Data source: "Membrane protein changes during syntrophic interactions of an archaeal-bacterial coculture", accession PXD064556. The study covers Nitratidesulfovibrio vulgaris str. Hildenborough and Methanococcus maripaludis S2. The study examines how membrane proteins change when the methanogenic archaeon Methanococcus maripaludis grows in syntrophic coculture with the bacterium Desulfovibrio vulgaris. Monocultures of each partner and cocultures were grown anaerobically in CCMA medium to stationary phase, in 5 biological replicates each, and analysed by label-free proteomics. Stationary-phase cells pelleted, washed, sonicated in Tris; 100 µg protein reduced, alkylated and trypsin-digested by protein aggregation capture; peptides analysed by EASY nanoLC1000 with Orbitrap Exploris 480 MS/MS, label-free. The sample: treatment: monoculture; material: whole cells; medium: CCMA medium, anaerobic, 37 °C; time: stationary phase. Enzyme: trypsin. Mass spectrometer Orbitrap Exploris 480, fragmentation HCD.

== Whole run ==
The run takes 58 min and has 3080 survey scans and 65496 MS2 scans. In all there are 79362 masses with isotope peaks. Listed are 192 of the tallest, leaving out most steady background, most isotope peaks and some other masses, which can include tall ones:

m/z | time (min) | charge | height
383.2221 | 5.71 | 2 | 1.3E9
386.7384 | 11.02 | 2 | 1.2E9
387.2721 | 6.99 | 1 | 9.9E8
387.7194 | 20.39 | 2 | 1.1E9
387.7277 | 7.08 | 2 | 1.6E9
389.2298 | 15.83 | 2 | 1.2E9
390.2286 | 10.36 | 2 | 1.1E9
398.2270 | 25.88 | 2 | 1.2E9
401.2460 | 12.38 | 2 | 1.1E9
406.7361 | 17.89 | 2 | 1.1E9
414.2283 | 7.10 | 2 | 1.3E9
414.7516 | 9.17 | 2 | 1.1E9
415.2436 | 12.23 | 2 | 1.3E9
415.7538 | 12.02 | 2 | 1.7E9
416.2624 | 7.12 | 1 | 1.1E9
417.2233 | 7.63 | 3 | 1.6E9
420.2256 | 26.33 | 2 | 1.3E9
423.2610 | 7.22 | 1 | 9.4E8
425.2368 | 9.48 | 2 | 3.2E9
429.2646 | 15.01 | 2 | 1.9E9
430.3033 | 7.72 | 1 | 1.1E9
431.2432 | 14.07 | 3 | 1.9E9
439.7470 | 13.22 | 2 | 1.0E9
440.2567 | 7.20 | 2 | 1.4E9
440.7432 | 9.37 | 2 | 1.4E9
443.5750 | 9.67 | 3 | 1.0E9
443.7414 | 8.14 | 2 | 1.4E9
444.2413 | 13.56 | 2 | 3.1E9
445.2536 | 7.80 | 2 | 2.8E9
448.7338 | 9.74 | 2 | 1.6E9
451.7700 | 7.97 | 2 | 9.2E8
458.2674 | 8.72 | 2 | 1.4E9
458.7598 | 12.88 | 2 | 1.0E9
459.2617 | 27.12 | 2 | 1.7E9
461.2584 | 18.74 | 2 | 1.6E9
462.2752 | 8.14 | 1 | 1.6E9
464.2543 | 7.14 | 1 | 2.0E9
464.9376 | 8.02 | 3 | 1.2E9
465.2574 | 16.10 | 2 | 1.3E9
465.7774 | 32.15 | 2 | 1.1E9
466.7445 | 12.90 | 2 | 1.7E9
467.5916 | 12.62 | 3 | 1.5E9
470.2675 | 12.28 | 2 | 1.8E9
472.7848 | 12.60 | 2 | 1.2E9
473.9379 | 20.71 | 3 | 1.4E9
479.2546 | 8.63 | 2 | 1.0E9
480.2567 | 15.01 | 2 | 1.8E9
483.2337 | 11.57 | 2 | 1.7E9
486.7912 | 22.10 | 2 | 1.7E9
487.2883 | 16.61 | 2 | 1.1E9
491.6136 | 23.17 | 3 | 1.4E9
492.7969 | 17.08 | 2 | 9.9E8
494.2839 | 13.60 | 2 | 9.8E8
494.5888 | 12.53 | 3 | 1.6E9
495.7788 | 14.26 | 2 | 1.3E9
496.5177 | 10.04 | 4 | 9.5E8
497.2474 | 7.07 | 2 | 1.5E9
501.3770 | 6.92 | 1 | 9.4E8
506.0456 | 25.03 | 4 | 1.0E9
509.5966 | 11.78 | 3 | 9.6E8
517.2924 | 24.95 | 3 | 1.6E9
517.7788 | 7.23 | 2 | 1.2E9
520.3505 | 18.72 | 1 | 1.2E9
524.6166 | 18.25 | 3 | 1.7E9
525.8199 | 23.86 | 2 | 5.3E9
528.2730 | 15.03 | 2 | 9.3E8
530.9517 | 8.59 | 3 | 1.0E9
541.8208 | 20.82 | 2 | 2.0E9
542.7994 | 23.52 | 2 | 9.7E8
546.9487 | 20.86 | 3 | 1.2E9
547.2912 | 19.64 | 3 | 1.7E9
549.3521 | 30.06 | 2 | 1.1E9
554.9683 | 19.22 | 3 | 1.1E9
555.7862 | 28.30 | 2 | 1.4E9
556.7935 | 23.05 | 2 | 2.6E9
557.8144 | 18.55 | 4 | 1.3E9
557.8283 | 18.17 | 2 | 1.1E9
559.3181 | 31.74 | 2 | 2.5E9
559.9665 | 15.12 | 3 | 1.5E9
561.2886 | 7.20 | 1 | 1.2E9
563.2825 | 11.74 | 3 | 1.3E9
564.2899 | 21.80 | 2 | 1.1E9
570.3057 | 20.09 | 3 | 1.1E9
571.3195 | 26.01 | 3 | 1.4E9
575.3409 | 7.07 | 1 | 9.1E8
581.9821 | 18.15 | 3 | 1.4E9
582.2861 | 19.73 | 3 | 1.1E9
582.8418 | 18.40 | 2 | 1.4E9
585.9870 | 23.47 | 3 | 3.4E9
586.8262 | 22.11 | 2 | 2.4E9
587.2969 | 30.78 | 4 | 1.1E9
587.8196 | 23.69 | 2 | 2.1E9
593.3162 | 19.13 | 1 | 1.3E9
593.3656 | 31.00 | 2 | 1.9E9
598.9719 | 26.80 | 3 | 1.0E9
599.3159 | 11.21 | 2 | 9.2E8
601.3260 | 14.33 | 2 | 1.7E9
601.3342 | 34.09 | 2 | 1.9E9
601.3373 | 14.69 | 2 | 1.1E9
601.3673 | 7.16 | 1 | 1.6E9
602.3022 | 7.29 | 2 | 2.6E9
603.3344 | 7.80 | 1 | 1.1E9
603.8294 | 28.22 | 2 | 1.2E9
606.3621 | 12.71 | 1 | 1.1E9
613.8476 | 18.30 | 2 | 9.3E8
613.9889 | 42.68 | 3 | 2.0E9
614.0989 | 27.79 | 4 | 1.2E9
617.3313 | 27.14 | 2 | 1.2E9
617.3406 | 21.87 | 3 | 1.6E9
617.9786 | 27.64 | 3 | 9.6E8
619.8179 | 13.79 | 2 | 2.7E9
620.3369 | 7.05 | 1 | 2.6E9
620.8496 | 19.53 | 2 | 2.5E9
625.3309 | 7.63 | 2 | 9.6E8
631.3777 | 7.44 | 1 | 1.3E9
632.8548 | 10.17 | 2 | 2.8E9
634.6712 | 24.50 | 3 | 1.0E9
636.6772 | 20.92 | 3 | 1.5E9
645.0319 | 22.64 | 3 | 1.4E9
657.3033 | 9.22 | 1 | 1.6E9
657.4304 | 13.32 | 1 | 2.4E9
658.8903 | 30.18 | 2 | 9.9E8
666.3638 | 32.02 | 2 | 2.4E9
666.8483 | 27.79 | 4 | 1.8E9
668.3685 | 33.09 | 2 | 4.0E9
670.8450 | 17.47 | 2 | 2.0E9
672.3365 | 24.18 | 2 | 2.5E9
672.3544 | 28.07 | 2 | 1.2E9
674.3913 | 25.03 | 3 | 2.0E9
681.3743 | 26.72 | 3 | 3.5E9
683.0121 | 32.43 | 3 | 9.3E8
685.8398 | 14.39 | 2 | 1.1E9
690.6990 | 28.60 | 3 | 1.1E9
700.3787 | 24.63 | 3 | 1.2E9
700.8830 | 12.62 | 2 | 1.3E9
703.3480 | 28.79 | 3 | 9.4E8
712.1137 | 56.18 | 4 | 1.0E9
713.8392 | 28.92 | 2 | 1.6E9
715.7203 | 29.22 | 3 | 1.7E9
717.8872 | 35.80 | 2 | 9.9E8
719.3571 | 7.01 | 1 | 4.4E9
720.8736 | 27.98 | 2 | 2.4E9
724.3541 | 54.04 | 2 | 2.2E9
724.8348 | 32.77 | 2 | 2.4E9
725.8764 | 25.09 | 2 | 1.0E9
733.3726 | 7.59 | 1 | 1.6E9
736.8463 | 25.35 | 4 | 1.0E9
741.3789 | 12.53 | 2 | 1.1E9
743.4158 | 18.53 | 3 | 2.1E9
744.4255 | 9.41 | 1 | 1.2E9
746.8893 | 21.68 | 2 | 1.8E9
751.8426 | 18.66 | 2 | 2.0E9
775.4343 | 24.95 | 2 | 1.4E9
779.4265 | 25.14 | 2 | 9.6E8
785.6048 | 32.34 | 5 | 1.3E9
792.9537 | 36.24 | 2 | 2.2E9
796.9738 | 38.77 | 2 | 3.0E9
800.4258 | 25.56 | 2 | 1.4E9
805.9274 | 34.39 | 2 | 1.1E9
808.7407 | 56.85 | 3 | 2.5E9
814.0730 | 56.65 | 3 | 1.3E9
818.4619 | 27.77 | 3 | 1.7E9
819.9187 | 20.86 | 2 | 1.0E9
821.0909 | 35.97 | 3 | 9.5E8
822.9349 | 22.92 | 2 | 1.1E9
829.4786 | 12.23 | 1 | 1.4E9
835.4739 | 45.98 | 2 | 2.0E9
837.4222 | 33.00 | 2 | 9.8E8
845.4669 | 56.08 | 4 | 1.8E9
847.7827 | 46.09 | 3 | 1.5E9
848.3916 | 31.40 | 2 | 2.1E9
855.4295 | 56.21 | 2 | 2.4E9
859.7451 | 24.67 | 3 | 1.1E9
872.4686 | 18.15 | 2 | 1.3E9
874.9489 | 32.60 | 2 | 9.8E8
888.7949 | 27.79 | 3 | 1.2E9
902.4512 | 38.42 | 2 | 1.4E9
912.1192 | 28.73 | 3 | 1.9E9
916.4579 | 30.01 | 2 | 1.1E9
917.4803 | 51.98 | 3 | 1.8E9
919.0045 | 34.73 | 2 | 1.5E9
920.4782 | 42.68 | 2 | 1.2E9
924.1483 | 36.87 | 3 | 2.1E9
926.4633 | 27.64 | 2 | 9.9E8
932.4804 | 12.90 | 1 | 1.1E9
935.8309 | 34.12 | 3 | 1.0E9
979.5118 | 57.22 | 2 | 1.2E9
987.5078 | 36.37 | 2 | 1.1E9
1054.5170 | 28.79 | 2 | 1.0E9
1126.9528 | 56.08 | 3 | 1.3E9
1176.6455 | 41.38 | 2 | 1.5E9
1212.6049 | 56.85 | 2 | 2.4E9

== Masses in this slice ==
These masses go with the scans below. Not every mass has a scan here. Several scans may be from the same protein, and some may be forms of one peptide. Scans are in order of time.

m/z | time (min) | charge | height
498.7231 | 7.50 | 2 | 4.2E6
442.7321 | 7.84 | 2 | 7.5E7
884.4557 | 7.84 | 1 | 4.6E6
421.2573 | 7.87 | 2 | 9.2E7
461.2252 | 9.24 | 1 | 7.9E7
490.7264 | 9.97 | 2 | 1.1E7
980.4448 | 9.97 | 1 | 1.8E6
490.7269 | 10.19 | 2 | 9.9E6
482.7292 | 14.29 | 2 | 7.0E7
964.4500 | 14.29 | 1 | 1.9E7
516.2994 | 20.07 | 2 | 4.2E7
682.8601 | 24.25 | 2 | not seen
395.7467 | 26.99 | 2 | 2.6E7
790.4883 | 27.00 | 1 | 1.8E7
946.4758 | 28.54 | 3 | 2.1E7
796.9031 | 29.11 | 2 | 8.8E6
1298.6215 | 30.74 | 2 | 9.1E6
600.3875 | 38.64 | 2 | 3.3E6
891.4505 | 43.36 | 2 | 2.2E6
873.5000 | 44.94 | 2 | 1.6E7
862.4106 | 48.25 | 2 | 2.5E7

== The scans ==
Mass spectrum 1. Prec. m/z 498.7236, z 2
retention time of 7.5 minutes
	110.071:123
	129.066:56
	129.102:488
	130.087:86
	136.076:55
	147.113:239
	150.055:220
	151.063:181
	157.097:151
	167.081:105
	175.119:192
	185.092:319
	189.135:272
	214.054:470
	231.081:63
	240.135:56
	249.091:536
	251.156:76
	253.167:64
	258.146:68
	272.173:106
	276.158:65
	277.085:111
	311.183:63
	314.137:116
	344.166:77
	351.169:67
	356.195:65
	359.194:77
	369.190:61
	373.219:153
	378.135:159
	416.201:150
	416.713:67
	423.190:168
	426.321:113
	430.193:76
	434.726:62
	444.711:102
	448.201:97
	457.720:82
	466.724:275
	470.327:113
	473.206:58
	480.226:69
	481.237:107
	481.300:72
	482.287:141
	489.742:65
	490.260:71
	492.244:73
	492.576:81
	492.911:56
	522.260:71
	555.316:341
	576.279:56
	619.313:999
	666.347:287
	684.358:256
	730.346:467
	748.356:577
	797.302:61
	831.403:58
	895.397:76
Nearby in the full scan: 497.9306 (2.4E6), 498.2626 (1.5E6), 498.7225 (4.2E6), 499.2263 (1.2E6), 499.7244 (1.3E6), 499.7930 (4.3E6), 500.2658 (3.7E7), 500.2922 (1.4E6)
Top candidate: TM[+15.9949]EPVM[+15.9949]EK [99%]
Source protein: Aspartokinase (lysC, Q6LYH4)
Interpreted peaks:
	110.071:123 [unassigned]
	129.066:56 [unassigned]
	129.102:488 [y1-H2O]
	130.087:86 [y1-NH3]
	136.076:55 [unassigned]
	147.113:239 [y1]
	150.055:220 [unassigned]
	151.063:181 [unassigned]
	157.097:151 [unassigned]
	167.081:105 [unassigned]
	175.119:192 [unassigned]
	185.092:319 [b2-CH4SO]
	189.135:272 [unassigned]
	214.054:470 [unassigned]
	231.081:63 [b2-H2O]
	240.135:56 [unassigned]
	249.091:536 [b2]
	251.156:76 [unassigned]
	253.167:64 [unassigned]
	258.146:68 [y2-H2O]
	272.173:106 [unassigned]
	276.158:65 [y2]
	277.085:111 [unassigned]
	311.183:63 [unassigned]
	314.137:116 [b3-CH4SO]
	344.166:77 [internal PVM[+15.9949]]
	351.169:67 [unassigned]
	356.195:65 [unassigned]
	359.194:77 [y3-CH4SO]
	369.190:61 [unassigned]
	373.219:153 [unassigned]
	378.135:159 [b3]
	416.201:150 [y7-CH4SO++]
	416.713:67 [unassigned]
	423.190:168 [y3]
	426.321:113 [unassigned]
	430.193:76 [unassigned]
	434.726:62 [unassigned]
	444.711:102 [unassigned]
	448.201:97 [y7++]
	457.720:82 [unassigned]
	466.724:275 [precursor-CH4SO++]
	470.327:113 [unassigned]
	473.206:58 [internal M[+15.9949]EPV]
	480.226:69 [unassigned]
	481.237:107 [unassigned]
	481.300:72 [unassigned]
	482.287:141 [unassigned]
	489.742:65 [unassigned]
	490.260:71 [unassigned]
	492.244:73 [unassigned]
	492.576:81 [unassigned]
	492.911:56 [unassigned]
	522.260:71 [y4]
	555.316:341 [y5-CH4SO]
	576.279:56 [unassigned]
	619.313:999 [y5]
	666.347:287 [unassigned]
	684.358:256 [y6-CH4SO]
	730.346:467 [y6-H2O]
	748.356:577 [y6]
	797.302:61 [unassigned]
	831.403:58 [unassigned]
	895.397:76 [y7]

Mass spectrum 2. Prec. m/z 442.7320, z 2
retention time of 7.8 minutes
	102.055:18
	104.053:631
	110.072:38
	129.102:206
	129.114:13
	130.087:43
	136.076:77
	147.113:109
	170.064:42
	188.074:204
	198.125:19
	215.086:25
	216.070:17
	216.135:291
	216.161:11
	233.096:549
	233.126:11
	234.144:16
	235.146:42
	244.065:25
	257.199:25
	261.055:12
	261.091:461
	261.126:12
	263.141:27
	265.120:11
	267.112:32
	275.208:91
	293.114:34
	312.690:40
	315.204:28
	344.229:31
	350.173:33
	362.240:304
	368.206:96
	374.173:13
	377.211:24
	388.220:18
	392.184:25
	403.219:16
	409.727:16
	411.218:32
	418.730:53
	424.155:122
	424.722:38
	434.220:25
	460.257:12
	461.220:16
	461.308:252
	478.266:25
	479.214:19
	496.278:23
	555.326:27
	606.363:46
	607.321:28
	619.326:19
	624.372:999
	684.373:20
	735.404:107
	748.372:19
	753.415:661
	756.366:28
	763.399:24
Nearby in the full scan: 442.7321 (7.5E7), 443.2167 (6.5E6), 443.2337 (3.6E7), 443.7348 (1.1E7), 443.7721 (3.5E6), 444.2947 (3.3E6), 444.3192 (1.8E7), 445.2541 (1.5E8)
Top candidate: MEYVSKK [99%]
Source protein: Conserved hypothetical archaeal protein (MMP0914, Q6LYS4)
Interpreted peaks:
	102.055:18 [imm. E]
	104.053:631 [imm. M]
	110.072:38 [unassigned]
	129.102:206 [y1-H2O]
	129.114:13 [unassigned]
	130.087:43 [y1-NH3]
	136.076:77 [imm. Y]
	147.113:109 [y1]
	170.064:42 [unassigned]
	188.074:204 [unassigned]
	198.125:19 [internal SK-H2O]
	215.086:25 [unassigned]
	216.070:17 [unassigned]
	216.135:291 [internal SK]
	216.161:11 [unassigned]
	233.096:549 [a2]
	233.126:11 [unassigned]
	234.144:16 [unassigned]
	235.146:42 [internal YV-CO]
	244.065:25 [unassigned]
	257.199:25 [y2-H2O]
	261.055:12 [unassigned]
	261.091:461 [b2]
	261.126:12 [unassigned]
	263.141:27 [internal YV]
	265.120:11 [internal EY-CO]
	267.112:32 [unassigned]
	275.208:91 [y2]
	293.114:34 [internal EY]
	312.690:40 [y5++]
	315.204:28 [internal VSK]
	344.229:31 [y3-H2O]
	350.173:33 [internal YVS]
	362.240:304 [y3]
	368.206:96 [y6-H2O++]
	374.173:13 [internal EYV-H2O]
	377.211:24 [y6++]
	388.220:18 [unassigned]
	392.184:25 [internal EYV]
	403.219:16 [unassigned]
	409.727:16 [unassigned]
	411.218:32 [unassigned]
	418.730:53 [unassigned]
	424.155:122 [b3]
	424.722:38 [unassigned]
	434.220:25 [precursor-NH3++]
	460.257:12 [unassigned]
	461.220:16 [unassigned]
	461.308:252 [y4]
	478.266:25 [internal YVSK]
	479.214:19 [internal EYVS]
	496.278:23 [unassigned]
	555.326:27 [unassigned]
	606.363:46 [y5-H2O]
	607.321:28 [unassigned]
	619.326:19 [unassigned]
	624.372:999 [y5]
	684.373:20 [unassigned]
	735.404:107 [y6-H2O]
	748.372:19 [unassigned]
	753.415:661 [y6]
	756.366:28 [unassigned]
	763.399:24 [unassigned]

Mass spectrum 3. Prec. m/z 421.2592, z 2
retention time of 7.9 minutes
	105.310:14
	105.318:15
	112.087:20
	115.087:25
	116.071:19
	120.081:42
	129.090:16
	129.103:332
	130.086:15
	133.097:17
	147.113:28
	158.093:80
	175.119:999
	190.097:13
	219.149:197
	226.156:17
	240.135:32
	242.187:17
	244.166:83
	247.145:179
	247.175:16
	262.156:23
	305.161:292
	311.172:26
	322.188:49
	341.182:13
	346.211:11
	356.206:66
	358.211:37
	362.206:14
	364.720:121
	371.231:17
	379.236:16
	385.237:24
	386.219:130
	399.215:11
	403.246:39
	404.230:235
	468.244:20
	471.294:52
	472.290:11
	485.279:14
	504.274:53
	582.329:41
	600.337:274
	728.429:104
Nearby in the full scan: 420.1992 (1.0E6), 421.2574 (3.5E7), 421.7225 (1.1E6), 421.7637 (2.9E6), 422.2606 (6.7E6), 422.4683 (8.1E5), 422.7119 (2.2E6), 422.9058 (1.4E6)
Top candidate: LKEINPK [90%]
Source protein: Conserved hypothetical archaeal protein (MMP0914, Q6LYS4)
Interpreted peaks:
	105.310:14 [unassigned]
	105.318:15 [unassigned]
	112.087:20 [unassigned]
	115.087:25 [unassigned]
	116.071:19 [unassigned]
	120.081:42 [unassigned]
	129.090:16 [unassigned]
	129.103:332 [y1-H2O]
	130.086:15 [y1-NH3]
	133.097:17 [unassigned]
	147.113:28 [y1]
	158.093:80 [unassigned]
	175.119:999 [unassigned]
	190.097:13 [unassigned]
	219.149:197 [unassigned]
	226.156:17 [y2-H2O]
	240.135:32 [unassigned]
	242.187:17 [b2]
	244.166:83 [y2]
	247.145:179 [unassigned]
	247.175:16 [unassigned]
	262.156:23 [unassigned]
	305.161:292 [unassigned]
	311.172:26 [unassigned]
	322.188:49 [unassigned]
	341.182:13 [y3-NH3]
	346.211:11 [unassigned]
	356.206:66 [y6-NH3++]
	358.211:37 [y3]
	362.206:14 [unassigned]
	364.720:121 [y6++]
	371.231:17 [b3]
	379.236:16 [unassigned]
	385.237:24 [unassigned]
	386.219:130 [unassigned]
	399.215:11 [unassigned]
	403.246:39 [unassigned]
	404.230:235 [unassigned]
	468.244:20 [unassigned]
	471.294:52 [y4]
	472.290:11 [unassigned]
	485.279:14 [unassigned]
	504.274:53 [unassigned]
	582.329:41 [y5-H2O]
	600.337:274 [y5]
	728.429:104 [y6]

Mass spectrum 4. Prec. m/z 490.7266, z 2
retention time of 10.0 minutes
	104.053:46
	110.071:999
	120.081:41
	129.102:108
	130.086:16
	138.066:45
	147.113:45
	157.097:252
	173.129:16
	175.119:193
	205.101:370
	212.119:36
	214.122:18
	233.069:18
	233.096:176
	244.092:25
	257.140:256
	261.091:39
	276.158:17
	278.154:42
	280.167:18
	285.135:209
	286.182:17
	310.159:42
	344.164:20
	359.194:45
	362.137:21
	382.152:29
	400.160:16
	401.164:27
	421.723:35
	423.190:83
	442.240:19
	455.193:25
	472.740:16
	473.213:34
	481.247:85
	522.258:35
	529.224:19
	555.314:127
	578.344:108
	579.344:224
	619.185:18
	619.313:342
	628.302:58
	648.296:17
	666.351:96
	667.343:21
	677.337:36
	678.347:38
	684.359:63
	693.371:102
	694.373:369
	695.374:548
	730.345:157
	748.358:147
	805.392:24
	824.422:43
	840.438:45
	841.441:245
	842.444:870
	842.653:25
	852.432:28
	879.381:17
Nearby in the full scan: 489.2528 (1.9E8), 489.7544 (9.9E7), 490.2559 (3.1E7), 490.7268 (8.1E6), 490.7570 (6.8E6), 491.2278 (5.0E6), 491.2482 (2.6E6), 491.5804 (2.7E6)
Compared with scan 1, the neutral mass is about 15.99 Da lighter. Recurring here: that scan's y1, y2, y3, y4, y5 and y6. Moved by the same mass: scan 1's b2 to 233.096, b3 to 362.137.
Top candidate: TMEPVM[+15.9949]EK [99%]
Source protein: Aspartokinase (lysC, Q6LYH4)
Interpreted peaks:
	104.053:46 [imm. M]
	110.071:999 [unassigned]
	120.081:41 [unassigned]
	129.102:108 [y1-H2O]
	130.086:16 [y1-NH3]
	138.066:45 [unassigned]
	147.113:45 [y1]
	157.097:252 [unassigned]
	173.129:16 [unassigned]
	175.119:193 [unassigned]
	205.101:370 [a2]
	212.119:36 [unassigned]
	214.122:18 [unassigned]
	233.069:18 [unassigned]
	233.096:176 [b2]
	244.092:25 [unassigned]
	257.140:256 [unassigned]
	261.091:39 [unassigned]
	276.158:17 [y2]
	278.154:42 [unassigned]
	280.167:18 [unassigned]
	285.135:209 [unassigned]
	286.182:17 [unassigned]
	310.159:42 [y5++]
	344.164:20 [internal PVM[+15.9949]]
	359.194:45 [y3-CH4SO]
	362.137:21 [b3]
	382.152:29 [unassigned]
	400.160:16 [unassigned]
	401.164:27 [unassigned]
	421.723:35 [unassigned]
	423.190:83 [y3]
	442.240:19 [unassigned]
	455.193:25 [unassigned]
	472.740:16 [unassigned]
	473.213:34 [unassigned]
	481.247:85 [unassigned]
	522.258:35 [y4]
	529.224:19 [unassigned]
	555.314:127 [y5-CH4SO]
	578.344:108 [unassigned]
	579.344:224 [unassigned]
	619.185:18 [unassigned]
	619.313:342 [y5]
	628.302:58 [unassigned]
	648.296:17 [unassigned]
	666.351:96 [unassigned]
	667.343:21 [unassigned]
	677.337:36 [unassigned]
	678.347:38 [unassigned]
	684.359:63 [y6-CH4SO]
	693.371:102 [unassigned]
	694.373:369 [unassigned]
	695.374:548 [unassigned]
	730.345:157 [y6-H2O]
	748.358:147 [y6]
	805.392:24 [unassigned]
	824.422:43 [unassigned]
	840.438:45 [unassigned]
	841.441:245 [unassigned]
	842.444:870 [unassigned]
	842.653:25 [unassigned]
	852.432:28 [unassigned]
	879.381:17 [unassigned]
Likely co-fragmented peptide: HFDGAFKR/2 at m/z 489.25, with 175.119 = y1, 285.135 = b2, 400.160 = b3, 578.344 = y5, 693.371 = y6, 840.438 = y7

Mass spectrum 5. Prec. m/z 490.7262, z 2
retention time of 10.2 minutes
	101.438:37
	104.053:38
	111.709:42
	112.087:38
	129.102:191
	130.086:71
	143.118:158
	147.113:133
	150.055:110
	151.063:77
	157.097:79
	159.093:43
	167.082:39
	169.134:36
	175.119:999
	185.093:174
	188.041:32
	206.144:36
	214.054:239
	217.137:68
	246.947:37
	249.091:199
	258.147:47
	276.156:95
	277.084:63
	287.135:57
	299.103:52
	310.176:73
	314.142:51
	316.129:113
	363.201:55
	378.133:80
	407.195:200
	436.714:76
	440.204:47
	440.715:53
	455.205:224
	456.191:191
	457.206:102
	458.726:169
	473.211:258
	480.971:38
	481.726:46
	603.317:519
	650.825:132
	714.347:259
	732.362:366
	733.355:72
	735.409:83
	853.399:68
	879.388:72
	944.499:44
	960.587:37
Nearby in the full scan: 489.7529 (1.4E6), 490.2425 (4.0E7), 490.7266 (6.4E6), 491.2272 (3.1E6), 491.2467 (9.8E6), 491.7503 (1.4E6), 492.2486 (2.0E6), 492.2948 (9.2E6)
Compared with scan 1, the neutral mass is about 15.99 Da lighter. Shared peaks include that scan's b2, b3, y1 and y2. Moved by the same mass, divided by the ion's charge: that scan's y3 to 407.195, y5 to 603.317, y6 to 732.362, y7 to 879.388, y7++ to 440.204.
Top candidate: TM[+15.9949]EPVMEK [99%]
Source protein: Aspartokinase (lysC, Q6LYH4)
Interpreted peaks:
	101.438:37 [unassigned]
	104.053:38 [imm. M]
	111.709:42 [unassigned]
	112.087:38 [unassigned]
	129.102:191 [y1-H2O]
	130.086:71 [y1-NH3]
	143.118:158 [unassigned]
	147.113:133 [y1]
	150.055:110 [unassigned]
	151.063:77 [unassigned]
	157.097:79 [unassigned]
	159.093:43 [unassigned]
	167.082:39 [unassigned]
	169.134:36 [unassigned]
	175.119:999 [unassigned]
	185.093:174 [b2-CH4SO]
	188.041:32 [unassigned]
	206.144:36 [unassigned]
	214.054:239 [unassigned]
	217.137:68 [unassigned]
	246.947:37 [unassigned]
	249.091:199 [b2]
	258.147:47 [y2-H2O]
	276.156:95 [y2]
	277.084:63 [unassigned]
	287.135:57 [unassigned]
	299.103:52 [unassigned]
	310.176:73 [unassigned]
	314.142:51 [unassigned]
	316.129:113 [unassigned]
	363.201:55 [unassigned]
	378.133:80 [b3]
	407.195:200 [y3]
	436.714:76 [unassigned]
	440.204:47 [y7++]
	440.715:53 [unassigned]
	455.205:224 [unassigned]
	456.191:191 [unassigned]
	457.206:102 [unassigned]
	458.726:169 [precursor-CH4SO++]
	473.211:258 [unassigned]
	480.971:38 [unassigned]
	481.726:46 [precursor-H2O++]
	603.317:519 [y5]
	650.825:132 [unassigned]
	714.347:259 [y6-H2O]
	732.362:366 [y6]
	733.355:72 [unassigned]
	735.409:83 [unassigned]
	853.399:68 [unassigned]
	879.388:72 [y7]
	944.499:44 [unassigned]
	960.587:37 [unassigned]

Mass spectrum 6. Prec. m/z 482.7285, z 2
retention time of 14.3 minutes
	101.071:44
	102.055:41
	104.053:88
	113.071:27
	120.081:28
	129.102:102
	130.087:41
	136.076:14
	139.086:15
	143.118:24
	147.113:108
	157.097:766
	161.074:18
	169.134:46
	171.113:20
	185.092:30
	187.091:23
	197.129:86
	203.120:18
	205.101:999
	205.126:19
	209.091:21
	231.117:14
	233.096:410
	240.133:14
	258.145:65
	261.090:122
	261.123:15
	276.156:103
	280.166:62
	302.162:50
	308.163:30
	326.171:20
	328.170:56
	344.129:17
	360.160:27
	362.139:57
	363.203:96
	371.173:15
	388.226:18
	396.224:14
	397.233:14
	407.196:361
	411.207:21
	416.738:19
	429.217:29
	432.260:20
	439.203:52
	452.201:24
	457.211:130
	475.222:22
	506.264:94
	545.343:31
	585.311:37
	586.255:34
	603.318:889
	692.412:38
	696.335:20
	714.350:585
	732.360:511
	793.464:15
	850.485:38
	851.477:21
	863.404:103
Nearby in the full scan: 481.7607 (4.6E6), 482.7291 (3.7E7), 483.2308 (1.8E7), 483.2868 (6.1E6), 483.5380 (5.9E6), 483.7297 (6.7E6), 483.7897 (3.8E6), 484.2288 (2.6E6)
Relative to scan 5, this peptide measures about 16.00 Da lighter. The peaks in common include that scan's y1, y2, y3, y5 and y6. Shifted by that mass: that scan's b2 to 233.096, b3 to 362.139, y7 to 863.404.
Top candidate: TMEPVMEK [99%]
Source protein: Aspartokinase (lysC, Q6LYH4)
Interpreted peaks:
	101.071:44 [unassigned]
	102.055:41 [imm. E]
	104.053:88 [imm. M]
	113.071:27 [unassigned]
	120.081:28 [unassigned]
	129.102:102 [y1-H2O]
	130.087:41 [y1-NH3]
	136.076:14 [unassigned]
	139.086:15 [unassigned]
	143.118:24 [unassigned]
	147.113:108 [y1]
	157.097:766 [unassigned]
	161.074:18 [unassigned]
	169.134:46 [internal PV-CO]
	171.113:20 [unassigned]
	185.092:30 [unassigned]
	187.091:23 [unassigned]
	197.129:86 [internal PV]
	203.120:18 [internal VM-CO]
	205.101:999 [a2]
	205.126:19 [unassigned]
	209.091:21 [unassigned]
	231.117:14 [internal VM]
	233.096:410 [b2]
	240.133:14 [unassigned]
	258.145:65 [y2-H2O]
	261.090:122 [internal ME]
	261.123:15 [unassigned]
	276.156:103 [y2]
	280.166:62 [unassigned]
	302.162:50 [y5++]
	308.163:30 [internal EPV-H2O]
	326.171:20 [internal EPV]
	328.170:56 [internal PVM]
	344.129:17 [b3-H2O]
	360.160:27 [internal VME]
	362.139:57 [b3]
	363.203:96 [unassigned]
	371.173:15 [unassigned]
	388.226:18 [unassigned]
	396.224:14 [unassigned]
	397.233:14 [unassigned]
	407.196:361 [y3]
	411.207:21 [unassigned]
	416.738:19 [unassigned]
	429.217:29 [unassigned]
	432.260:20 [unassigned]
	439.203:52 [unassigned]
	452.201:24 [unassigned]
	457.211:130 [internal MEPV]
	475.222:22 [unassigned]
	506.264:94 [y4]
	545.343:31 [unassigned]
	585.311:37 [y5-H2O]
	586.255:34 [unassigned]
	603.318:889 [y5]
	692.412:38 [unassigned]
	696.335:20 [unassigned]
	714.350:585 [y6-H2O]
	732.360:511 [y6]
	793.464:15 [unassigned]
	850.485:38 [unassigned]
	851.477:21 [unassigned]
	863.404:103 [y7]

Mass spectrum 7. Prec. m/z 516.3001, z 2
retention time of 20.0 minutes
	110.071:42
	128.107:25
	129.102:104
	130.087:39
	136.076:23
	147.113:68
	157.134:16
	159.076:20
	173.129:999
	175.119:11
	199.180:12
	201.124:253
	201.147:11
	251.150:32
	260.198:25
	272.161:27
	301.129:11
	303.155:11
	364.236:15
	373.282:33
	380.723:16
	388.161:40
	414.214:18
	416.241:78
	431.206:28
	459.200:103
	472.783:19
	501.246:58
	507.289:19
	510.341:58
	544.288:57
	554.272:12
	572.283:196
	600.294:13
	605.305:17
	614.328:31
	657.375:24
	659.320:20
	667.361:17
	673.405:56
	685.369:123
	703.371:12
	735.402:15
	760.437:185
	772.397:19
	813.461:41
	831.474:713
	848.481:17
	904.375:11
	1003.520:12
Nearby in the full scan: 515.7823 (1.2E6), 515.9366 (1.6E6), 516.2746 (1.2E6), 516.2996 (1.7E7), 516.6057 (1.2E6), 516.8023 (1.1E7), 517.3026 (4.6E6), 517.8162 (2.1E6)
Top candidate: SIASYHLLK [95%]
Source protein: Conserved hypothetical archaeal protein (MMP0914, Q6LYS4)
Interpreted peaks:
	110.071:42 [imm. H]
	128.107:25 [unassigned]
	129.102:104 [y1-H2O]
	130.087:39 [y1-NH3]
	136.076:23 [imm. Y]
	147.113:68 [y1]
	157.134:16 [unassigned]
	159.076:20 [internal AS]
	173.129:999 [a2]
	175.119:11 [unassigned]
	199.180:12 [unassigned]
	201.124:253 [b2]
	201.147:11 [unassigned]
	251.150:32 [internal HL]
	260.198:25 [y2]
	272.161:27 [b3]
	301.129:11 [internal YH]
	303.155:11 [unassigned]
	364.236:15 [internal HLL]
	373.282:33 [y3]
	380.723:16 [y6++]
	388.161:40 [internal SYH]
	414.214:18 [internal YHL]
	416.241:78 [y7++]
	431.206:28 [unassigned]
	459.200:103 [internal ASYH]
	472.783:19 [y8++]
	501.246:58 [internal SYHL]
	507.289:19 [precursor-H2O++]
	510.341:58 [y4]
	544.288:57 [unassigned]
	554.272:12 [unassigned]
	572.283:196 [unassigned]
	600.294:13 [unassigned]
	605.305:17 [unassigned]
	614.328:31 [unassigned]
	657.375:24 [unassigned]
	659.320:20 [b6]
	667.361:17 [unassigned]
	673.405:56 [y5]
	685.369:123 [unassigned]
	703.371:12 [unassigned]
	735.402:15 [unassigned]
	760.437:185 [y6]
	772.397:19 [b7]
	813.461:41 [y7-H2O]
	831.474:713 [y7]
	848.481:17 [unassigned]
	904.375:11 [unassigned]
	1003.520:12 [unassigned]

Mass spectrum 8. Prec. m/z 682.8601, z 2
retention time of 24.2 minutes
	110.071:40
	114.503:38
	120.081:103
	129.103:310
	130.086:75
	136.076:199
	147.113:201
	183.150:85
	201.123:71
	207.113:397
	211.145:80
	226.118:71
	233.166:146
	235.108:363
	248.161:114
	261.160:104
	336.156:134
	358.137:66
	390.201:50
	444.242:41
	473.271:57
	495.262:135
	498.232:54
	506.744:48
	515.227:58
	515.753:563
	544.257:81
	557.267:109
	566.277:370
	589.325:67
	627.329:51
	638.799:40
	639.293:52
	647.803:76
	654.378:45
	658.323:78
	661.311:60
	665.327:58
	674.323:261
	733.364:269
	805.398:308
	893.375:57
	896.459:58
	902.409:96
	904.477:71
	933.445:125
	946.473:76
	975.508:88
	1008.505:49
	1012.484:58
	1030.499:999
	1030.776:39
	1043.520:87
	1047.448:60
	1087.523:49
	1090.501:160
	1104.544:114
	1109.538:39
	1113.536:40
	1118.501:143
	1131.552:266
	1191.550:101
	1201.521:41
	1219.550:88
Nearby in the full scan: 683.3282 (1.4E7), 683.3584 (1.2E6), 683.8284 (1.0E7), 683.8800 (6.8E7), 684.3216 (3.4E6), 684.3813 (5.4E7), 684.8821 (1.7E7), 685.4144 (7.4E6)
Top candidate: LFEAVSESGANIK [99%]
Source protein: Aspartokinase (lysC, Q6LYH4)
Interpreted peaks:
	110.071:40 [unassigned]
	114.503:38 [unassigned]
	120.081:103 [imm. F]
	129.103:310 [y1-H2O]
	130.086:75 [y1-NH3]
	136.076:199 [unassigned]
	147.113:201 [y1]
	183.150:85 [unassigned]
	201.123:71 [unassigned]
	207.113:397 [unassigned]
	211.145:80 [unassigned]
	226.118:71 [unassigned]
	233.166:146 [a2]
	235.108:363 [unassigned]
	248.161:114 [unassigned]
	261.160:104 [b2]
	336.156:134 [unassigned]
	358.137:66 [unassigned]
	390.201:50 [b3]
	444.242:41 [unassigned]
	473.271:57 [unassigned]
	495.262:135 [unassigned]
	498.232:54 [unassigned]
	506.744:48 [unassigned]
	515.227:58 [unassigned]
	515.753:563 [unassigned]
	544.257:81 [y11-NH3++]
	557.267:109 [unassigned]
	566.277:370 [unassigned]
	589.325:67 [y6]
	627.329:51 [unassigned]
	638.799:40 [unassigned]
	639.293:52 [unassigned]
	647.803:76 [unassigned]
	654.378:45 [unassigned]
	658.323:78 [unassigned]
	661.311:60 [unassigned]
	665.327:58 [unassigned]
	674.323:261 [unassigned]
	733.364:269 [unassigned]
	805.398:308 [y8]
	893.375:57 [unassigned]
	896.459:58 [unassigned]
	902.409:96 [b9-H2O]
	904.477:71 [y9]
	933.445:125 [unassigned]
	946.473:76 [unassigned]
	975.508:88 [y10]
	1008.505:49 [unassigned]
	1012.484:58 [unassigned]
	1030.499:999 [unassigned]
	1030.776:39 [unassigned]
	1043.520:87 [unassigned]
	1047.448:60 [unassigned]
	1087.523:49 [b11-H2O]
	1090.501:160 [unassigned]
	1104.544:114 [y11]
	1109.538:39 [unassigned]
	1113.536:40 [unassigned]
	1118.501:143 [unassigned]
	1131.552:266 [unassigned]
	1191.550:101 [unassigned]
	1201.521:41 [unassigned]
	1219.550:88 [unassigned]

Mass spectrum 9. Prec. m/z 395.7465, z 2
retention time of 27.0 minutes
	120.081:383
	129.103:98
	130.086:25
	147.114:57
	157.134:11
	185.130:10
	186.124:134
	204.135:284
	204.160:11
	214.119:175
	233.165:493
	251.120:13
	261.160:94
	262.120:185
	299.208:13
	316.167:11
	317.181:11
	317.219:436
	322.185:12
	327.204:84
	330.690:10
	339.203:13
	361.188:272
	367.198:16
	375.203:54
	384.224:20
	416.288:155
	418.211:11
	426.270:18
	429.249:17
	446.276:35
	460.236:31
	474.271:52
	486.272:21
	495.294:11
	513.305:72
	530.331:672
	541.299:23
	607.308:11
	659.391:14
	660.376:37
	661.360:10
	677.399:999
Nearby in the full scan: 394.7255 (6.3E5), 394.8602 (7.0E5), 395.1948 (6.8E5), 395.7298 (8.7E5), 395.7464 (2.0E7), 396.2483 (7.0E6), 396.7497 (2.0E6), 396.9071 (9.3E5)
Top candidate: IFNVLGK [99%]
Source protein: Aspartokinase (lysC, Q6LYH4)
Interpreted peaks:
	120.081:383 [imm. F]
	129.103:98 [y1-H2O]
	130.086:25 [y1-NH3]
	147.114:57 [y1]
	157.134:11 [unassigned]
	185.130:10 [unassigned]
	186.124:134 [y2-H2O]
	204.135:284 [y2]
	204.160:11 [unassigned]
	214.119:175 [internal NV]
	233.165:493 [a2]
	251.120:13 [unassigned]
	261.160:94 [b2]
	262.120:185 [internal FN]
	299.208:13 [y3-H2O]
	316.167:11 [unassigned]
	317.181:11 [unassigned]
	317.219:436 [y3]
	322.185:12 [unassigned]
	327.204:84 [internal NVL]
	330.690:10 [y6-NH3++]
	339.203:13 [y6++]
	361.188:272 [internal FNV]
	367.198:16 [unassigned]
	375.203:54 [b3]
	384.224:20 [internal NVLG]
	416.288:155 [y4]
	418.211:11 [unassigned]
	426.270:18 [unassigned]
	429.249:17 [unassigned]
	446.276:35 [a4]
	460.236:31 [unassigned]
	474.271:52 [b4]
	486.272:21 [unassigned]
	495.294:11 [unassigned]
	513.305:72 [y5-NH3]
	530.331:672 [y5]
	541.299:23 [unassigned]
	607.308:11 [unassigned]
	659.391:14 [unassigned]
	660.376:37 [y6-NH3]
	661.360:10 [unassigned]
	677.399:999 [y6]

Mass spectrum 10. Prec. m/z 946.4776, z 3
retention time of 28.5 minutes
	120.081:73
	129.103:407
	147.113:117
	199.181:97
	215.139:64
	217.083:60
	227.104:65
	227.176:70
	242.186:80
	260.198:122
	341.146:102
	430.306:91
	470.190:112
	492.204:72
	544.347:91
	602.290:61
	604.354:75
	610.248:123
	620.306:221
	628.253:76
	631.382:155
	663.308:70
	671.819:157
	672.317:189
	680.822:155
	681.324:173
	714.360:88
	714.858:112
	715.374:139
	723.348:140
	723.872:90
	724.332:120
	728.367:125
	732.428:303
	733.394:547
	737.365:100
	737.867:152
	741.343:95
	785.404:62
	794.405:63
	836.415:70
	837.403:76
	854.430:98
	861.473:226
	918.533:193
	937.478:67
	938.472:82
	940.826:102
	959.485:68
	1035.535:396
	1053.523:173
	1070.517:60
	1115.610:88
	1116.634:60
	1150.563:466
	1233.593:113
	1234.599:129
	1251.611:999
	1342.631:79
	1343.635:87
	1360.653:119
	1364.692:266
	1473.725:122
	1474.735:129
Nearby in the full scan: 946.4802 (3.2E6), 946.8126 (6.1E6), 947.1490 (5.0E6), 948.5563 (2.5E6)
Top candidate: IKNTFEPENEGTLITDSSETSNGIIK [99%]
Source protein: Aspartokinase (lysC, Q6LYH4)
Interpreted peaks:
	120.081:73 [imm. F]
	129.103:407 [y1-H2O]
	147.113:117 [y1]
	199.181:97 [internal LI-CO]
	215.139:64 [internal TL]
	217.083:60 [internal TD]
	227.104:65 [internal EP]
	227.176:70 [internal LI]
	242.186:80 [b2]
	260.198:122 [y2]
	341.146:102 [internal PEN]
	430.306:91 [y4]
	470.190:112 [internal EPEN]
	492.204:72 [unassigned]
	544.347:91 [y5]
	602.290:61 [unassigned]
	604.354:75 [b5]
	610.248:123 [unassigned]
	620.306:221 [unassigned]
	628.253:76 [unassigned]
	631.382:155 [y6]
	663.308:70 [unassigned]
	671.819:157 [b12-H2O++]
	672.317:189 [b12-NH3++]
	680.822:155 [b12++]
	681.324:173 [b12++ M+1]
	714.360:88 [unassigned]
	714.858:112 [unassigned]
	715.374:139 [b6-H2O]
	723.348:140 [unassigned]
	723.872:90 [unassigned]
	724.332:120 [unassigned]
	728.367:125 [b13-H2O++]
	732.428:303 [y7]
	733.394:547 [b6]
	737.365:100 [b13++]
	737.867:152 [b13++ M+1]
	741.343:95 [unassigned]
	785.404:62 [b14-NH3++]
	794.405:63 [unassigned]
	836.415:70 [unassigned]
	837.403:76 [unassigned]
	854.430:98 [unassigned]
	861.473:226 [y8]
	918.533:193 [unassigned]
	937.478:67 [unassigned]
	938.472:82 [unassigned]
	940.826:102 [unassigned]
	959.485:68 [b8]
	1035.535:396 [y10]
	1053.523:173 [unassigned]
	1070.517:60 [unassigned]
	1115.610:88 [unassigned]
	1116.634:60 [unassigned]
	1150.563:466 [y11]
	1233.593:113 [y12-H2O]
	1234.599:129 [y12-NH3]
	1251.611:999 [y12]
	1342.631:79 [b12-H2O]
	1343.635:87 [b12-NH3]
	1360.653:119 [b12]
	1364.692:266 [y13]
	1473.725:122 [b13]
	1474.735:129 [b13 M+1]

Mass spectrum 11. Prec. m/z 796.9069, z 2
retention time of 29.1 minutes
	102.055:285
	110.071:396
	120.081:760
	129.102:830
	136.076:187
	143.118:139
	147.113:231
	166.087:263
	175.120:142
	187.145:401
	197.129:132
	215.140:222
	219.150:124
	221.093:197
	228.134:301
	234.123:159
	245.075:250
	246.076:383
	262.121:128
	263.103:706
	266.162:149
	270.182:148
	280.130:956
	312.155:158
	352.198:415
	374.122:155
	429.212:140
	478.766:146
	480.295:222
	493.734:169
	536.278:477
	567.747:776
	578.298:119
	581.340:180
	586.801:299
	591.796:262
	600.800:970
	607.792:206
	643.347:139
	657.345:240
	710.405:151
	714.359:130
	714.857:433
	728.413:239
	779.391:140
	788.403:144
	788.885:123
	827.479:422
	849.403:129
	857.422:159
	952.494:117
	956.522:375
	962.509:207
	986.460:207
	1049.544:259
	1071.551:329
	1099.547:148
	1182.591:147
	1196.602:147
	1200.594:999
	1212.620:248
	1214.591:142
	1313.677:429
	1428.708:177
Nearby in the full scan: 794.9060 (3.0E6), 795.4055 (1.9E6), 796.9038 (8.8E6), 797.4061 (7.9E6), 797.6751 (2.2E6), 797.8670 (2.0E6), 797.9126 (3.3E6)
Top candidate: TLHKTFVEDEINF [99%]
Source protein: Aspartokinase (lysC, Q6LYH4)
Interpreted peaks:
	102.055:285 [imm. E]
	110.071:396 [imm. H]
	120.081:760 [imm. F]
	129.102:830 [unassigned]
	136.076:187 [unassigned]
	143.118:139 [unassigned]
	147.113:231 [unassigned]
	166.087:263 [y1]
	175.120:142 [unassigned]
	187.145:401 [a2]
	197.129:132 [b2-H2O]
	215.140:222 [b2]
	219.150:124 [unassigned]
	221.093:197 [unassigned]
	228.134:301 [internal IN]
	234.123:159 [unassigned]
	245.075:250 [unassigned]
	246.076:383 [unassigned]
	262.121:128 [y2-H2O]
	263.103:706 [y2-NH3]
	266.162:149 [internal HK]
	270.182:148 [unassigned]
	280.130:956 [y2]
	312.155:158 [unassigned]
	352.198:415 [b3]
	374.122:155 [internal EDE]
	429.212:140 [unassigned]
	478.766:146 [b8++]
	480.295:222 [b4]
	493.734:169 [unassigned]
	536.278:477 [b9++]
	567.747:776 [unassigned]
	578.298:119 [unassigned]
	581.340:180 [b5]
	586.801:299 [unassigned]
	591.796:262 [b10-H2O++]
	600.800:970 [b10++]
	607.792:206 [unassigned]
	643.347:139 [unassigned]
	657.345:240 [b11++]
	710.405:151 [b6-H2O]
	714.359:130 [b12++]
	714.857:433 [unassigned]
	728.413:239 [b6]
	779.391:140 [unassigned]
	788.403:144 [unassigned]
	788.885:123 [unassigned]
	827.479:422 [b7]
	849.403:129 [unassigned]
	857.422:159 [unassigned]
	952.494:117 [unassigned]
	956.522:375 [b8]
	962.509:207 [unassigned]
	986.460:207 [unassigned]
	1049.544:259 [unassigned]
	1071.551:329 [b9]
	1099.547:148 [unassigned]
	1182.591:147 [b10-H2O]
	1196.602:147 [unassigned]
	1200.594:999 [b10]
	1212.620:248 [unassigned]
	1214.591:142 [unassigned]
	1313.677:429 [b11]
	1428.708:177 [unassigned]

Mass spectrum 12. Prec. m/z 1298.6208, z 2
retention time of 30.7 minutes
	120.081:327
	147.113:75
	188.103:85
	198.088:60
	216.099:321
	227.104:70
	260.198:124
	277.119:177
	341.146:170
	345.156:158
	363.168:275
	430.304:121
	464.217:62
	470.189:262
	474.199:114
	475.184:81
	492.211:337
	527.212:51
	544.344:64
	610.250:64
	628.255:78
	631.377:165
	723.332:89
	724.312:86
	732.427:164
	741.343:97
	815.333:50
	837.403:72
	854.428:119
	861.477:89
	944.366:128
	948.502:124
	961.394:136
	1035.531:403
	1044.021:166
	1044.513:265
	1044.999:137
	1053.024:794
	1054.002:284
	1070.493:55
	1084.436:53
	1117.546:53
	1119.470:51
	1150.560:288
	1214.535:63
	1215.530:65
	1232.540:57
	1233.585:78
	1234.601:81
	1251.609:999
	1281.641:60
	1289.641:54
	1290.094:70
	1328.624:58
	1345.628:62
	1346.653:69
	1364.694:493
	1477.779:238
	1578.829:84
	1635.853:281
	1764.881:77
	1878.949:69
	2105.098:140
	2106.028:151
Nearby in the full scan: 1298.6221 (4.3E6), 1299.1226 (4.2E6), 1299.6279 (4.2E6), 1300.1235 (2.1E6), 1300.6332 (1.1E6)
Relative to scan 10, the neutral mass is about 241.18 Da lighter. Recurring here: scan 10's y5, y6, y7, y8, y10, y11, y12 and y13. Shifted by that mass: scan 10's b5 to 363.168 (b3 here), b6 to 492.211 (b4 here), b12 to 1119.470 (b10 here), b13 to 1232.540 (b11 here).
Top candidate: NTFEPENEGTLITDSSETSNGIIK [99%]
Source protein: Aspartokinase (lysC, Q6LYH4)
Interpreted peaks:
	120.081:327 [imm. F]
	147.113:75 [y1]
	188.103:85 [a2]
	198.088:60 [b2-H2O]
	216.099:321 [b2]
	227.104:70 [internal EP]
	260.198:124 [y2]
	277.119:177 [internal FE]
	341.146:170 [internal PEN]
	345.156:158 [b3-H2O]
	363.168:275 [b3]
	430.304:121 [y4]
	464.217:62 [a4]
	470.189:262 [internal EPEN]
	474.199:114 [b4-H2O]
	475.184:81 [b4-NH3]
	492.211:337 [b4]
	527.212:51 [internal PENEG]
	544.344:64 [y5]
	610.250:64 [unassigned]
	628.255:78 [internal PENEGT]
	631.377:165 [y6]
	723.332:89 [unassigned]
	724.312:86 [unassigned]
	732.427:164 [y7]
	741.343:97 [unassigned]
	815.333:50 [b7-NH3]
	837.403:72 [unassigned]
	854.428:119 [unassigned]
	861.477:89 [y8]
	944.366:128 [b8-NH3]
	948.502:124 [y9]
	961.394:136 [b8]
	1035.531:403 [y10]
	1044.021:166 [y20-H2O++]
	1044.513:265 [y20-NH3++]
	1044.999:137 [unassigned]
	1053.024:794 [y20++]
	1054.002:284 [unassigned]
	1070.493:55 [unassigned]
	1084.436:53 [unassigned]
	1117.546:53 [y21++]
	1119.470:51 [b10]
	1150.560:288 [y11]
	1214.535:63 [b11-H2O]
	1215.530:65 [b11-NH3]
	1232.540:57 [b11]
	1233.585:78 [y12-H2O]
	1234.601:81 [unassigned]
	1251.609:999 [y12]
	1281.641:60 [unassigned]
	1289.641:54 [unassigned]
	1290.094:70 [precursor-NH3++]
	1328.624:58 [unassigned]
	1345.628:62 [b12]
	1346.653:69 [unassigned]
	1364.694:493 [y13]
	1477.779:238 [y14]
	1578.829:84 [y15]
	1635.853:281 [y16]
	1764.881:77 [y17]
	1878.949:69 [y18]
	2105.098:140 [unassigned]
	2106.028:151 [unassigned]

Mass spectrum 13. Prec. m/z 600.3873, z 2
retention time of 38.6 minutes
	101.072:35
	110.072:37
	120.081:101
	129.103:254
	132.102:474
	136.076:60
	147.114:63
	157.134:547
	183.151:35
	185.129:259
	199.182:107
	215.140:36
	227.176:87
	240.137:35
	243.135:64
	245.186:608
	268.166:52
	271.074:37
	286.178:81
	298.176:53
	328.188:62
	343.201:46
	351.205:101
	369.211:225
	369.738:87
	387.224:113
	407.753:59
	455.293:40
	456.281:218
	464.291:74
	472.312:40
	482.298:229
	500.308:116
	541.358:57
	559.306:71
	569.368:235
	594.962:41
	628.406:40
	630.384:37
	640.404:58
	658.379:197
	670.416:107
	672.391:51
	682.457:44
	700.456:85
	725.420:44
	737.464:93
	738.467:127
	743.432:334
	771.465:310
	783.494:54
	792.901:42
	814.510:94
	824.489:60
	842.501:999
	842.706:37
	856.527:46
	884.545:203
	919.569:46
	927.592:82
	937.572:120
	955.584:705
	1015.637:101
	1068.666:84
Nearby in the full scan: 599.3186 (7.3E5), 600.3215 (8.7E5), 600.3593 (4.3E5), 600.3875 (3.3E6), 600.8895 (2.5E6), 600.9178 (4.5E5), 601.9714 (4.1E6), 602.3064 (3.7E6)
Top candidate: AITTIKDVILI [99%]
Source protein: Aspartokinase (lysC, Q6LYH4)
Interpreted peaks:
	101.072:35 [unassigned]
	110.072:37 [unassigned]
	120.081:101 [unassigned]
	129.103:254 [unassigned]
	132.102:474 [y1]
	136.076:60 [unassigned]
	147.114:63 [unassigned]
	157.134:547 [a2]
	183.151:35 [unassigned]
	185.129:259 [b2]
	199.182:107 [unassigned]
	215.140:36 [internal IT]
	227.176:87 [y2-H2O]
	240.137:35 [unassigned]
	243.135:64 [unassigned]
	245.186:608 [y2]
	268.166:52 [b3-H2O]
	271.074:37 [unassigned]
	286.178:81 [b3]
	298.176:53 [unassigned]
	328.188:62 [internal DVI]
	343.201:46 [internal KDV]
	351.205:101 [unassigned]
	369.211:225 [b4-H2O]
	369.738:87 [unassigned]
	387.224:113 [b4]
	407.753:59 [unassigned]
	455.293:40 [unassigned]
	456.281:218 [internal IKDV]
	464.291:74 [unassigned]
	472.312:40 [a5]
	482.298:229 [b5-H2O]
	500.308:116 [b5]
	541.358:57 [unassigned]
	559.306:71 [unassigned]
	569.368:235 [unassigned]
	594.962:41 [unassigned]
	628.406:40 [b6]
	630.384:37 [unassigned]
	640.404:58 [unassigned]
	658.379:197 [unassigned]
	670.416:107 [unassigned]
	672.391:51 [unassigned]
	682.457:44 [y6-H2O]
	700.456:85 [y6]
	725.420:44 [b7-H2O]
	737.464:93 [unassigned]
	738.467:127 [unassigned]
	743.432:334 [b7]
	771.465:310 [unassigned]
	783.494:54 [unassigned]
	792.901:42 [unassigned]
	814.510:94 [a8]
	824.489:60 [b8-H2O]
	842.501:999 [b8]
	842.706:37 [unassigned]
	856.527:46 [unassigned]
	884.545:203 [unassigned]
	919.569:46 [unassigned]
	927.592:82 [a9]
	937.572:120 [b9-H2O]
	955.584:705 [b9]
	1015.637:101 [y9]
	1068.666:84 [b10]

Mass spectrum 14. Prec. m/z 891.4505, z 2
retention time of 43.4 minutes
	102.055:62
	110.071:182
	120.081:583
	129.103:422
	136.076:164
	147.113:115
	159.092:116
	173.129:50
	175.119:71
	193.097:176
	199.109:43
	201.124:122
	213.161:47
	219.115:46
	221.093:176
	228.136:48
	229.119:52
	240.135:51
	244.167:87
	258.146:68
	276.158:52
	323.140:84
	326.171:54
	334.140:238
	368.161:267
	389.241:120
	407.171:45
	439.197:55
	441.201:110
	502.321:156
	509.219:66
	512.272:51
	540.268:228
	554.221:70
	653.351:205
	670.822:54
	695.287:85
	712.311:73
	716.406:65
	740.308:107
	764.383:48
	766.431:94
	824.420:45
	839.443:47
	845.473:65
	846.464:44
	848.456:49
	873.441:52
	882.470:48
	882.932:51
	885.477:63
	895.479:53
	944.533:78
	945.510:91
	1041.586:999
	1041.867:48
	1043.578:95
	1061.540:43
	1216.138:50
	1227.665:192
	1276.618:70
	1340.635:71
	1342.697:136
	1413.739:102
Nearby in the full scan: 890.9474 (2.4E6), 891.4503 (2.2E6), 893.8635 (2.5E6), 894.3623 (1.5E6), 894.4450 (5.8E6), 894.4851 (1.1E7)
Top candidate: no confident match
Part of the spectrum fits: GYFADWPVEDVIIEK/2 at m/z 890.94, with 147.113 = y1, 221.093 = b2, 276.158 = y2, 368.161 = b3, 389.241 = y3, 439.197 = b4, 502.321 = y4, 554.221 = b5, 740.308 = b6, 944.533 = y8, 1041.586 = y9, 1227.665 = y10, 1342.697 = y11

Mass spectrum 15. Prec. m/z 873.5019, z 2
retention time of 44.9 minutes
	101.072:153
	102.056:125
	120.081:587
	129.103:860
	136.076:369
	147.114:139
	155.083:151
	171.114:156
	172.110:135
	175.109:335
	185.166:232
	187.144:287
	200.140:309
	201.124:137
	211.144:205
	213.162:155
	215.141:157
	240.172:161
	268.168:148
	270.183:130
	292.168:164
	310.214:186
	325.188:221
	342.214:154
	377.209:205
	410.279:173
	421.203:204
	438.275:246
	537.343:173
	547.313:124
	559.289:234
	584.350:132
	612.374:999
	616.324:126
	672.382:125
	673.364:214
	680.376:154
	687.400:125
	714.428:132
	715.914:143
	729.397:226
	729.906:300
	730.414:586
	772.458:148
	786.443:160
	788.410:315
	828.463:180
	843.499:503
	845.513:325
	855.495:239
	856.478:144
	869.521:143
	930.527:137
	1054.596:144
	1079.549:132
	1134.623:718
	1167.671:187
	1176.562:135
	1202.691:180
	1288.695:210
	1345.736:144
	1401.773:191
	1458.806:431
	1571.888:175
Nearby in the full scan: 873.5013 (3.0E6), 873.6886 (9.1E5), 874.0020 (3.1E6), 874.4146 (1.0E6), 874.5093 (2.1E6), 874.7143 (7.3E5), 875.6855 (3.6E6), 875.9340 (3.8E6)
Top candidate: YKEPLVISGFPGIGLVG [99%]
Source protein: Conserved hypothetical archaeal protein (MMP0914, Q6LYS4)
Interpreted peaks:
	101.072:153 [unassigned]
	102.056:125 [imm. E]
	120.081:587 [imm. F]
	129.103:860 [unassigned]
	136.076:369 [imm. Y]
	147.114:139 [unassigned]
	155.083:151 [internal PG]
	171.114:156 [internal GI]
	172.110:135 [unassigned]
	175.109:335 [y2]
	185.166:232 [internal LV-CO]
	187.144:287 [unassigned]
	200.140:309 [unassigned]
	201.124:137 [internal IS]
	211.144:205 [internal PL]
	213.162:155 [internal LV]
	215.141:157 [unassigned]
	240.172:161 [unassigned]
	268.168:148 [internal PGI]
	270.183:130 [y3-H2O]
	292.168:164 [b2]
	310.214:186 [internal PLV]
	325.188:221 [internal PGIG]
	342.214:154 [unassigned]
	377.209:205 [unassigned]
	410.279:173 [unassigned]
	421.203:204 [b3]
	438.275:246 [internal PGIGL]
	537.343:173 [internal PGIGLV]
	547.313:124 [unassigned]
	559.289:234 [unassigned]
	584.350:132 [unassigned]
	612.374:999 [y7]
	616.324:126 [unassigned]
	672.382:125 [unassigned]
	673.364:214 [unassigned]
	680.376:154 [unassigned]
	687.400:125 [unassigned]
	714.428:132 [unassigned]
	715.914:143 [unassigned]
	729.397:226 [unassigned]
	729.906:300 [b14++]
	730.414:586 [b6]
	772.458:148 [unassigned]
	786.443:160 [b15++]
	788.410:315 [unassigned]
	828.463:180 [unassigned]
	843.499:503 [b7]
	845.513:325 [unassigned]
	855.495:239 [unassigned]
	856.478:144 [unassigned]
	869.521:143 [unassigned]
	930.527:137 [b8]
	1054.596:144 [unassigned]
	1079.549:132 [unassigned]
	1134.623:718 [b10]
	1167.671:187 [unassigned]
	1176.562:135 [unassigned]
	1202.691:180 [unassigned]
	1288.695:210 [b12]
	1345.736:144 [unassigned]
	1401.773:191 [b13]
	1458.806:431 [b14]
	1571.888:175 [b15]

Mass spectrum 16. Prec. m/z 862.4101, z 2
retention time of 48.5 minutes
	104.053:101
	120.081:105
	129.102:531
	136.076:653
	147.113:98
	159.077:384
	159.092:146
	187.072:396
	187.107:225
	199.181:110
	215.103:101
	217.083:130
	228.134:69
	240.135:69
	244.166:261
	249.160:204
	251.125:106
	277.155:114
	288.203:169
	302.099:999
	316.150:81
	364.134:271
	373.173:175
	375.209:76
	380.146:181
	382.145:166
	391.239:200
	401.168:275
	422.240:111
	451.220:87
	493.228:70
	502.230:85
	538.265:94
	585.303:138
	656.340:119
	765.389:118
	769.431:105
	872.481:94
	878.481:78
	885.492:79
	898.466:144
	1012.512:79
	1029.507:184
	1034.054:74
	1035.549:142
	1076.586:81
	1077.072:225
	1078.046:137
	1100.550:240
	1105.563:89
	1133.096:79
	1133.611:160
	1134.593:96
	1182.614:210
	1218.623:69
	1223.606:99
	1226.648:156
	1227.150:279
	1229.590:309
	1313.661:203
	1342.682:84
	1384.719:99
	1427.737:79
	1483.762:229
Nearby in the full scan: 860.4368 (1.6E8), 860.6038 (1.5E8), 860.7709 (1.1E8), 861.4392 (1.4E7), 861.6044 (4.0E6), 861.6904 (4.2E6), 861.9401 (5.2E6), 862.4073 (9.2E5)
Top candidate: MSYIEAMELAYFGAK [99%]
Source protein: Aspartokinase (lysC, Q6LYH4)
Interpreted peaks:
	104.053:101 [imm. M]
	120.081:105 [imm. F]
	129.102:531 [y1-H2O]
	136.076:653 [imm. Y]
	147.113:98 [y1]
	159.077:384 [unassigned]
	159.092:146 [unassigned]
	187.072:396 [unassigned]
	187.107:225 [unassigned]
	199.181:110 [unassigned]
	215.103:101 [unassigned]
	217.083:130 [unassigned]
	228.134:69 [unassigned]
	240.135:69 [unassigned]
	244.166:261 [unassigned]
	249.160:204 [unassigned]
	251.125:106 [unassigned]
	277.155:114 [unassigned]
	288.203:169 [unassigned]
	302.099:999 [unassigned]
	316.150:81 [unassigned]
	364.134:271 [b3-H2O]
	373.173:175 [unassigned]
	375.209:76 [unassigned]
	380.146:181 [unassigned]
	382.145:166 [b3]
	391.239:200 [unassigned]
	401.168:275 [unassigned]
	422.240:111 [y4]
	451.220:87 [unassigned]
	493.228:70 [internal SYIE]
	502.230:85 [unassigned]
	538.265:94 [unassigned]
	585.303:138 [y5]
	656.340:119 [y6]
	765.389:118 [unassigned]
	769.431:105 [y7]
	872.481:94 [unassigned]
	878.481:78 [unassigned]
	885.492:79 [unassigned]
	898.466:144 [y8]
	1012.512:79 [unassigned]
	1029.507:184 [y9]
	1034.054:74 [unassigned]
	1035.549:142 [unassigned]
	1076.586:81 [unassigned]
	1077.072:225 [unassigned]
	1078.046:137 [unassigned]
	1100.550:240 [y10]
	1105.563:89 [unassigned]
	1133.096:79 [unassigned]
	1133.611:160 [unassigned]
	1134.593:96 [unassigned]
	1182.614:210 [unassigned]
	1218.623:69 [unassigned]
	1223.606:99 [unassigned]
	1226.648:156 [unassigned]
	1227.150:279 [unassigned]
	1229.590:309 [y11]
	1313.661:203 [unassigned]
	1342.682:84 [y12]
	1384.719:99 [unassigned]
	1427.737:79 [unassigned]
	1483.762:229 [unassigned]
Likely co-fragmented peptide: KIGLMFYELINDLR/2 at m/z 862.97, with 288.203 = y2, 872.481 = y7, 1035.549 = y8, 1182.614 = y9, 1313.661 = y10, 1483.762 = y12

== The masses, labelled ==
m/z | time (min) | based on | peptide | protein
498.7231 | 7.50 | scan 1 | TM[+15.9949]EPVM[+15.9949]EK | lysC
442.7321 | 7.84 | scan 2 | MEYVSKK | Conserved hypothetical archaeal protein (Q6LYS4)
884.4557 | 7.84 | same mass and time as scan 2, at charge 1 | MEYVSKK | Conserved hypothetical archaeal protein (Q6LYS4)
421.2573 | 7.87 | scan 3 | LKEINPK | Conserved hypothetical archaeal protein (Q6LYS4)
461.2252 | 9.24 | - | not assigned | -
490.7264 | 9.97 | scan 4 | TMEPVM[+15.9949]EK | lysC
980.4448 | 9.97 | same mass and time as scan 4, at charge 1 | TMEPVM[+15.9949]EK | lysC
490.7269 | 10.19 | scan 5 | TM[+15.9949]EPVMEK | lysC
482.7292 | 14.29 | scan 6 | TMEPVMEK | lysC
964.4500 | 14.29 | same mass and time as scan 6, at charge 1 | TMEPVMEK | lysC
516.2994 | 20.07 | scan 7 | SIASYHLLK | Conserved hypothetical archaeal protein (Q6LYS4)
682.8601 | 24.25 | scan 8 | LFEAVSESGANIK | lysC
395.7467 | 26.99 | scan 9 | IFNVLGK | lysC
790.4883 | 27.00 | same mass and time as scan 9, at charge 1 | IFNVLGK | lysC
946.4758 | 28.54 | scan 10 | IKNTFEPENEGTLITDSSETSNGIIK | lysC
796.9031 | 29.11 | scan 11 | TLHKTFVEDEINF | lysC
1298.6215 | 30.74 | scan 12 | NTFEPENEGTLITDSSETSNGIIK | lysC
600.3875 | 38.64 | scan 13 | AITTIKDVILI | lysC
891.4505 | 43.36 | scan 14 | not assigned | -
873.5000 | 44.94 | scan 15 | YKEPLVISGFPGIGLVG | Conserved hypothetical archaeal protein (Q6LYS4)
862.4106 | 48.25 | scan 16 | MSYIEAMELAYFGAK | lysC

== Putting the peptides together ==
- Scans 1, 4, 5, 6, 8, 9, 10, 11, 12, 13 and 16: 8 peptides of Aspartokinase (lysC, Q6LYH4). These scans cover residues 252-266, 272-279, 285-321, 338-344, 418-430 and 456-468 of its 468 residues.
- Scans 2, 3, 7 and 15: 4 peptides of Conserved hypothetical archaeal protein (MMP0914, Q6LYS4). These scans cover residues 1-7, 11-36 and 99-105 of its 235 residues.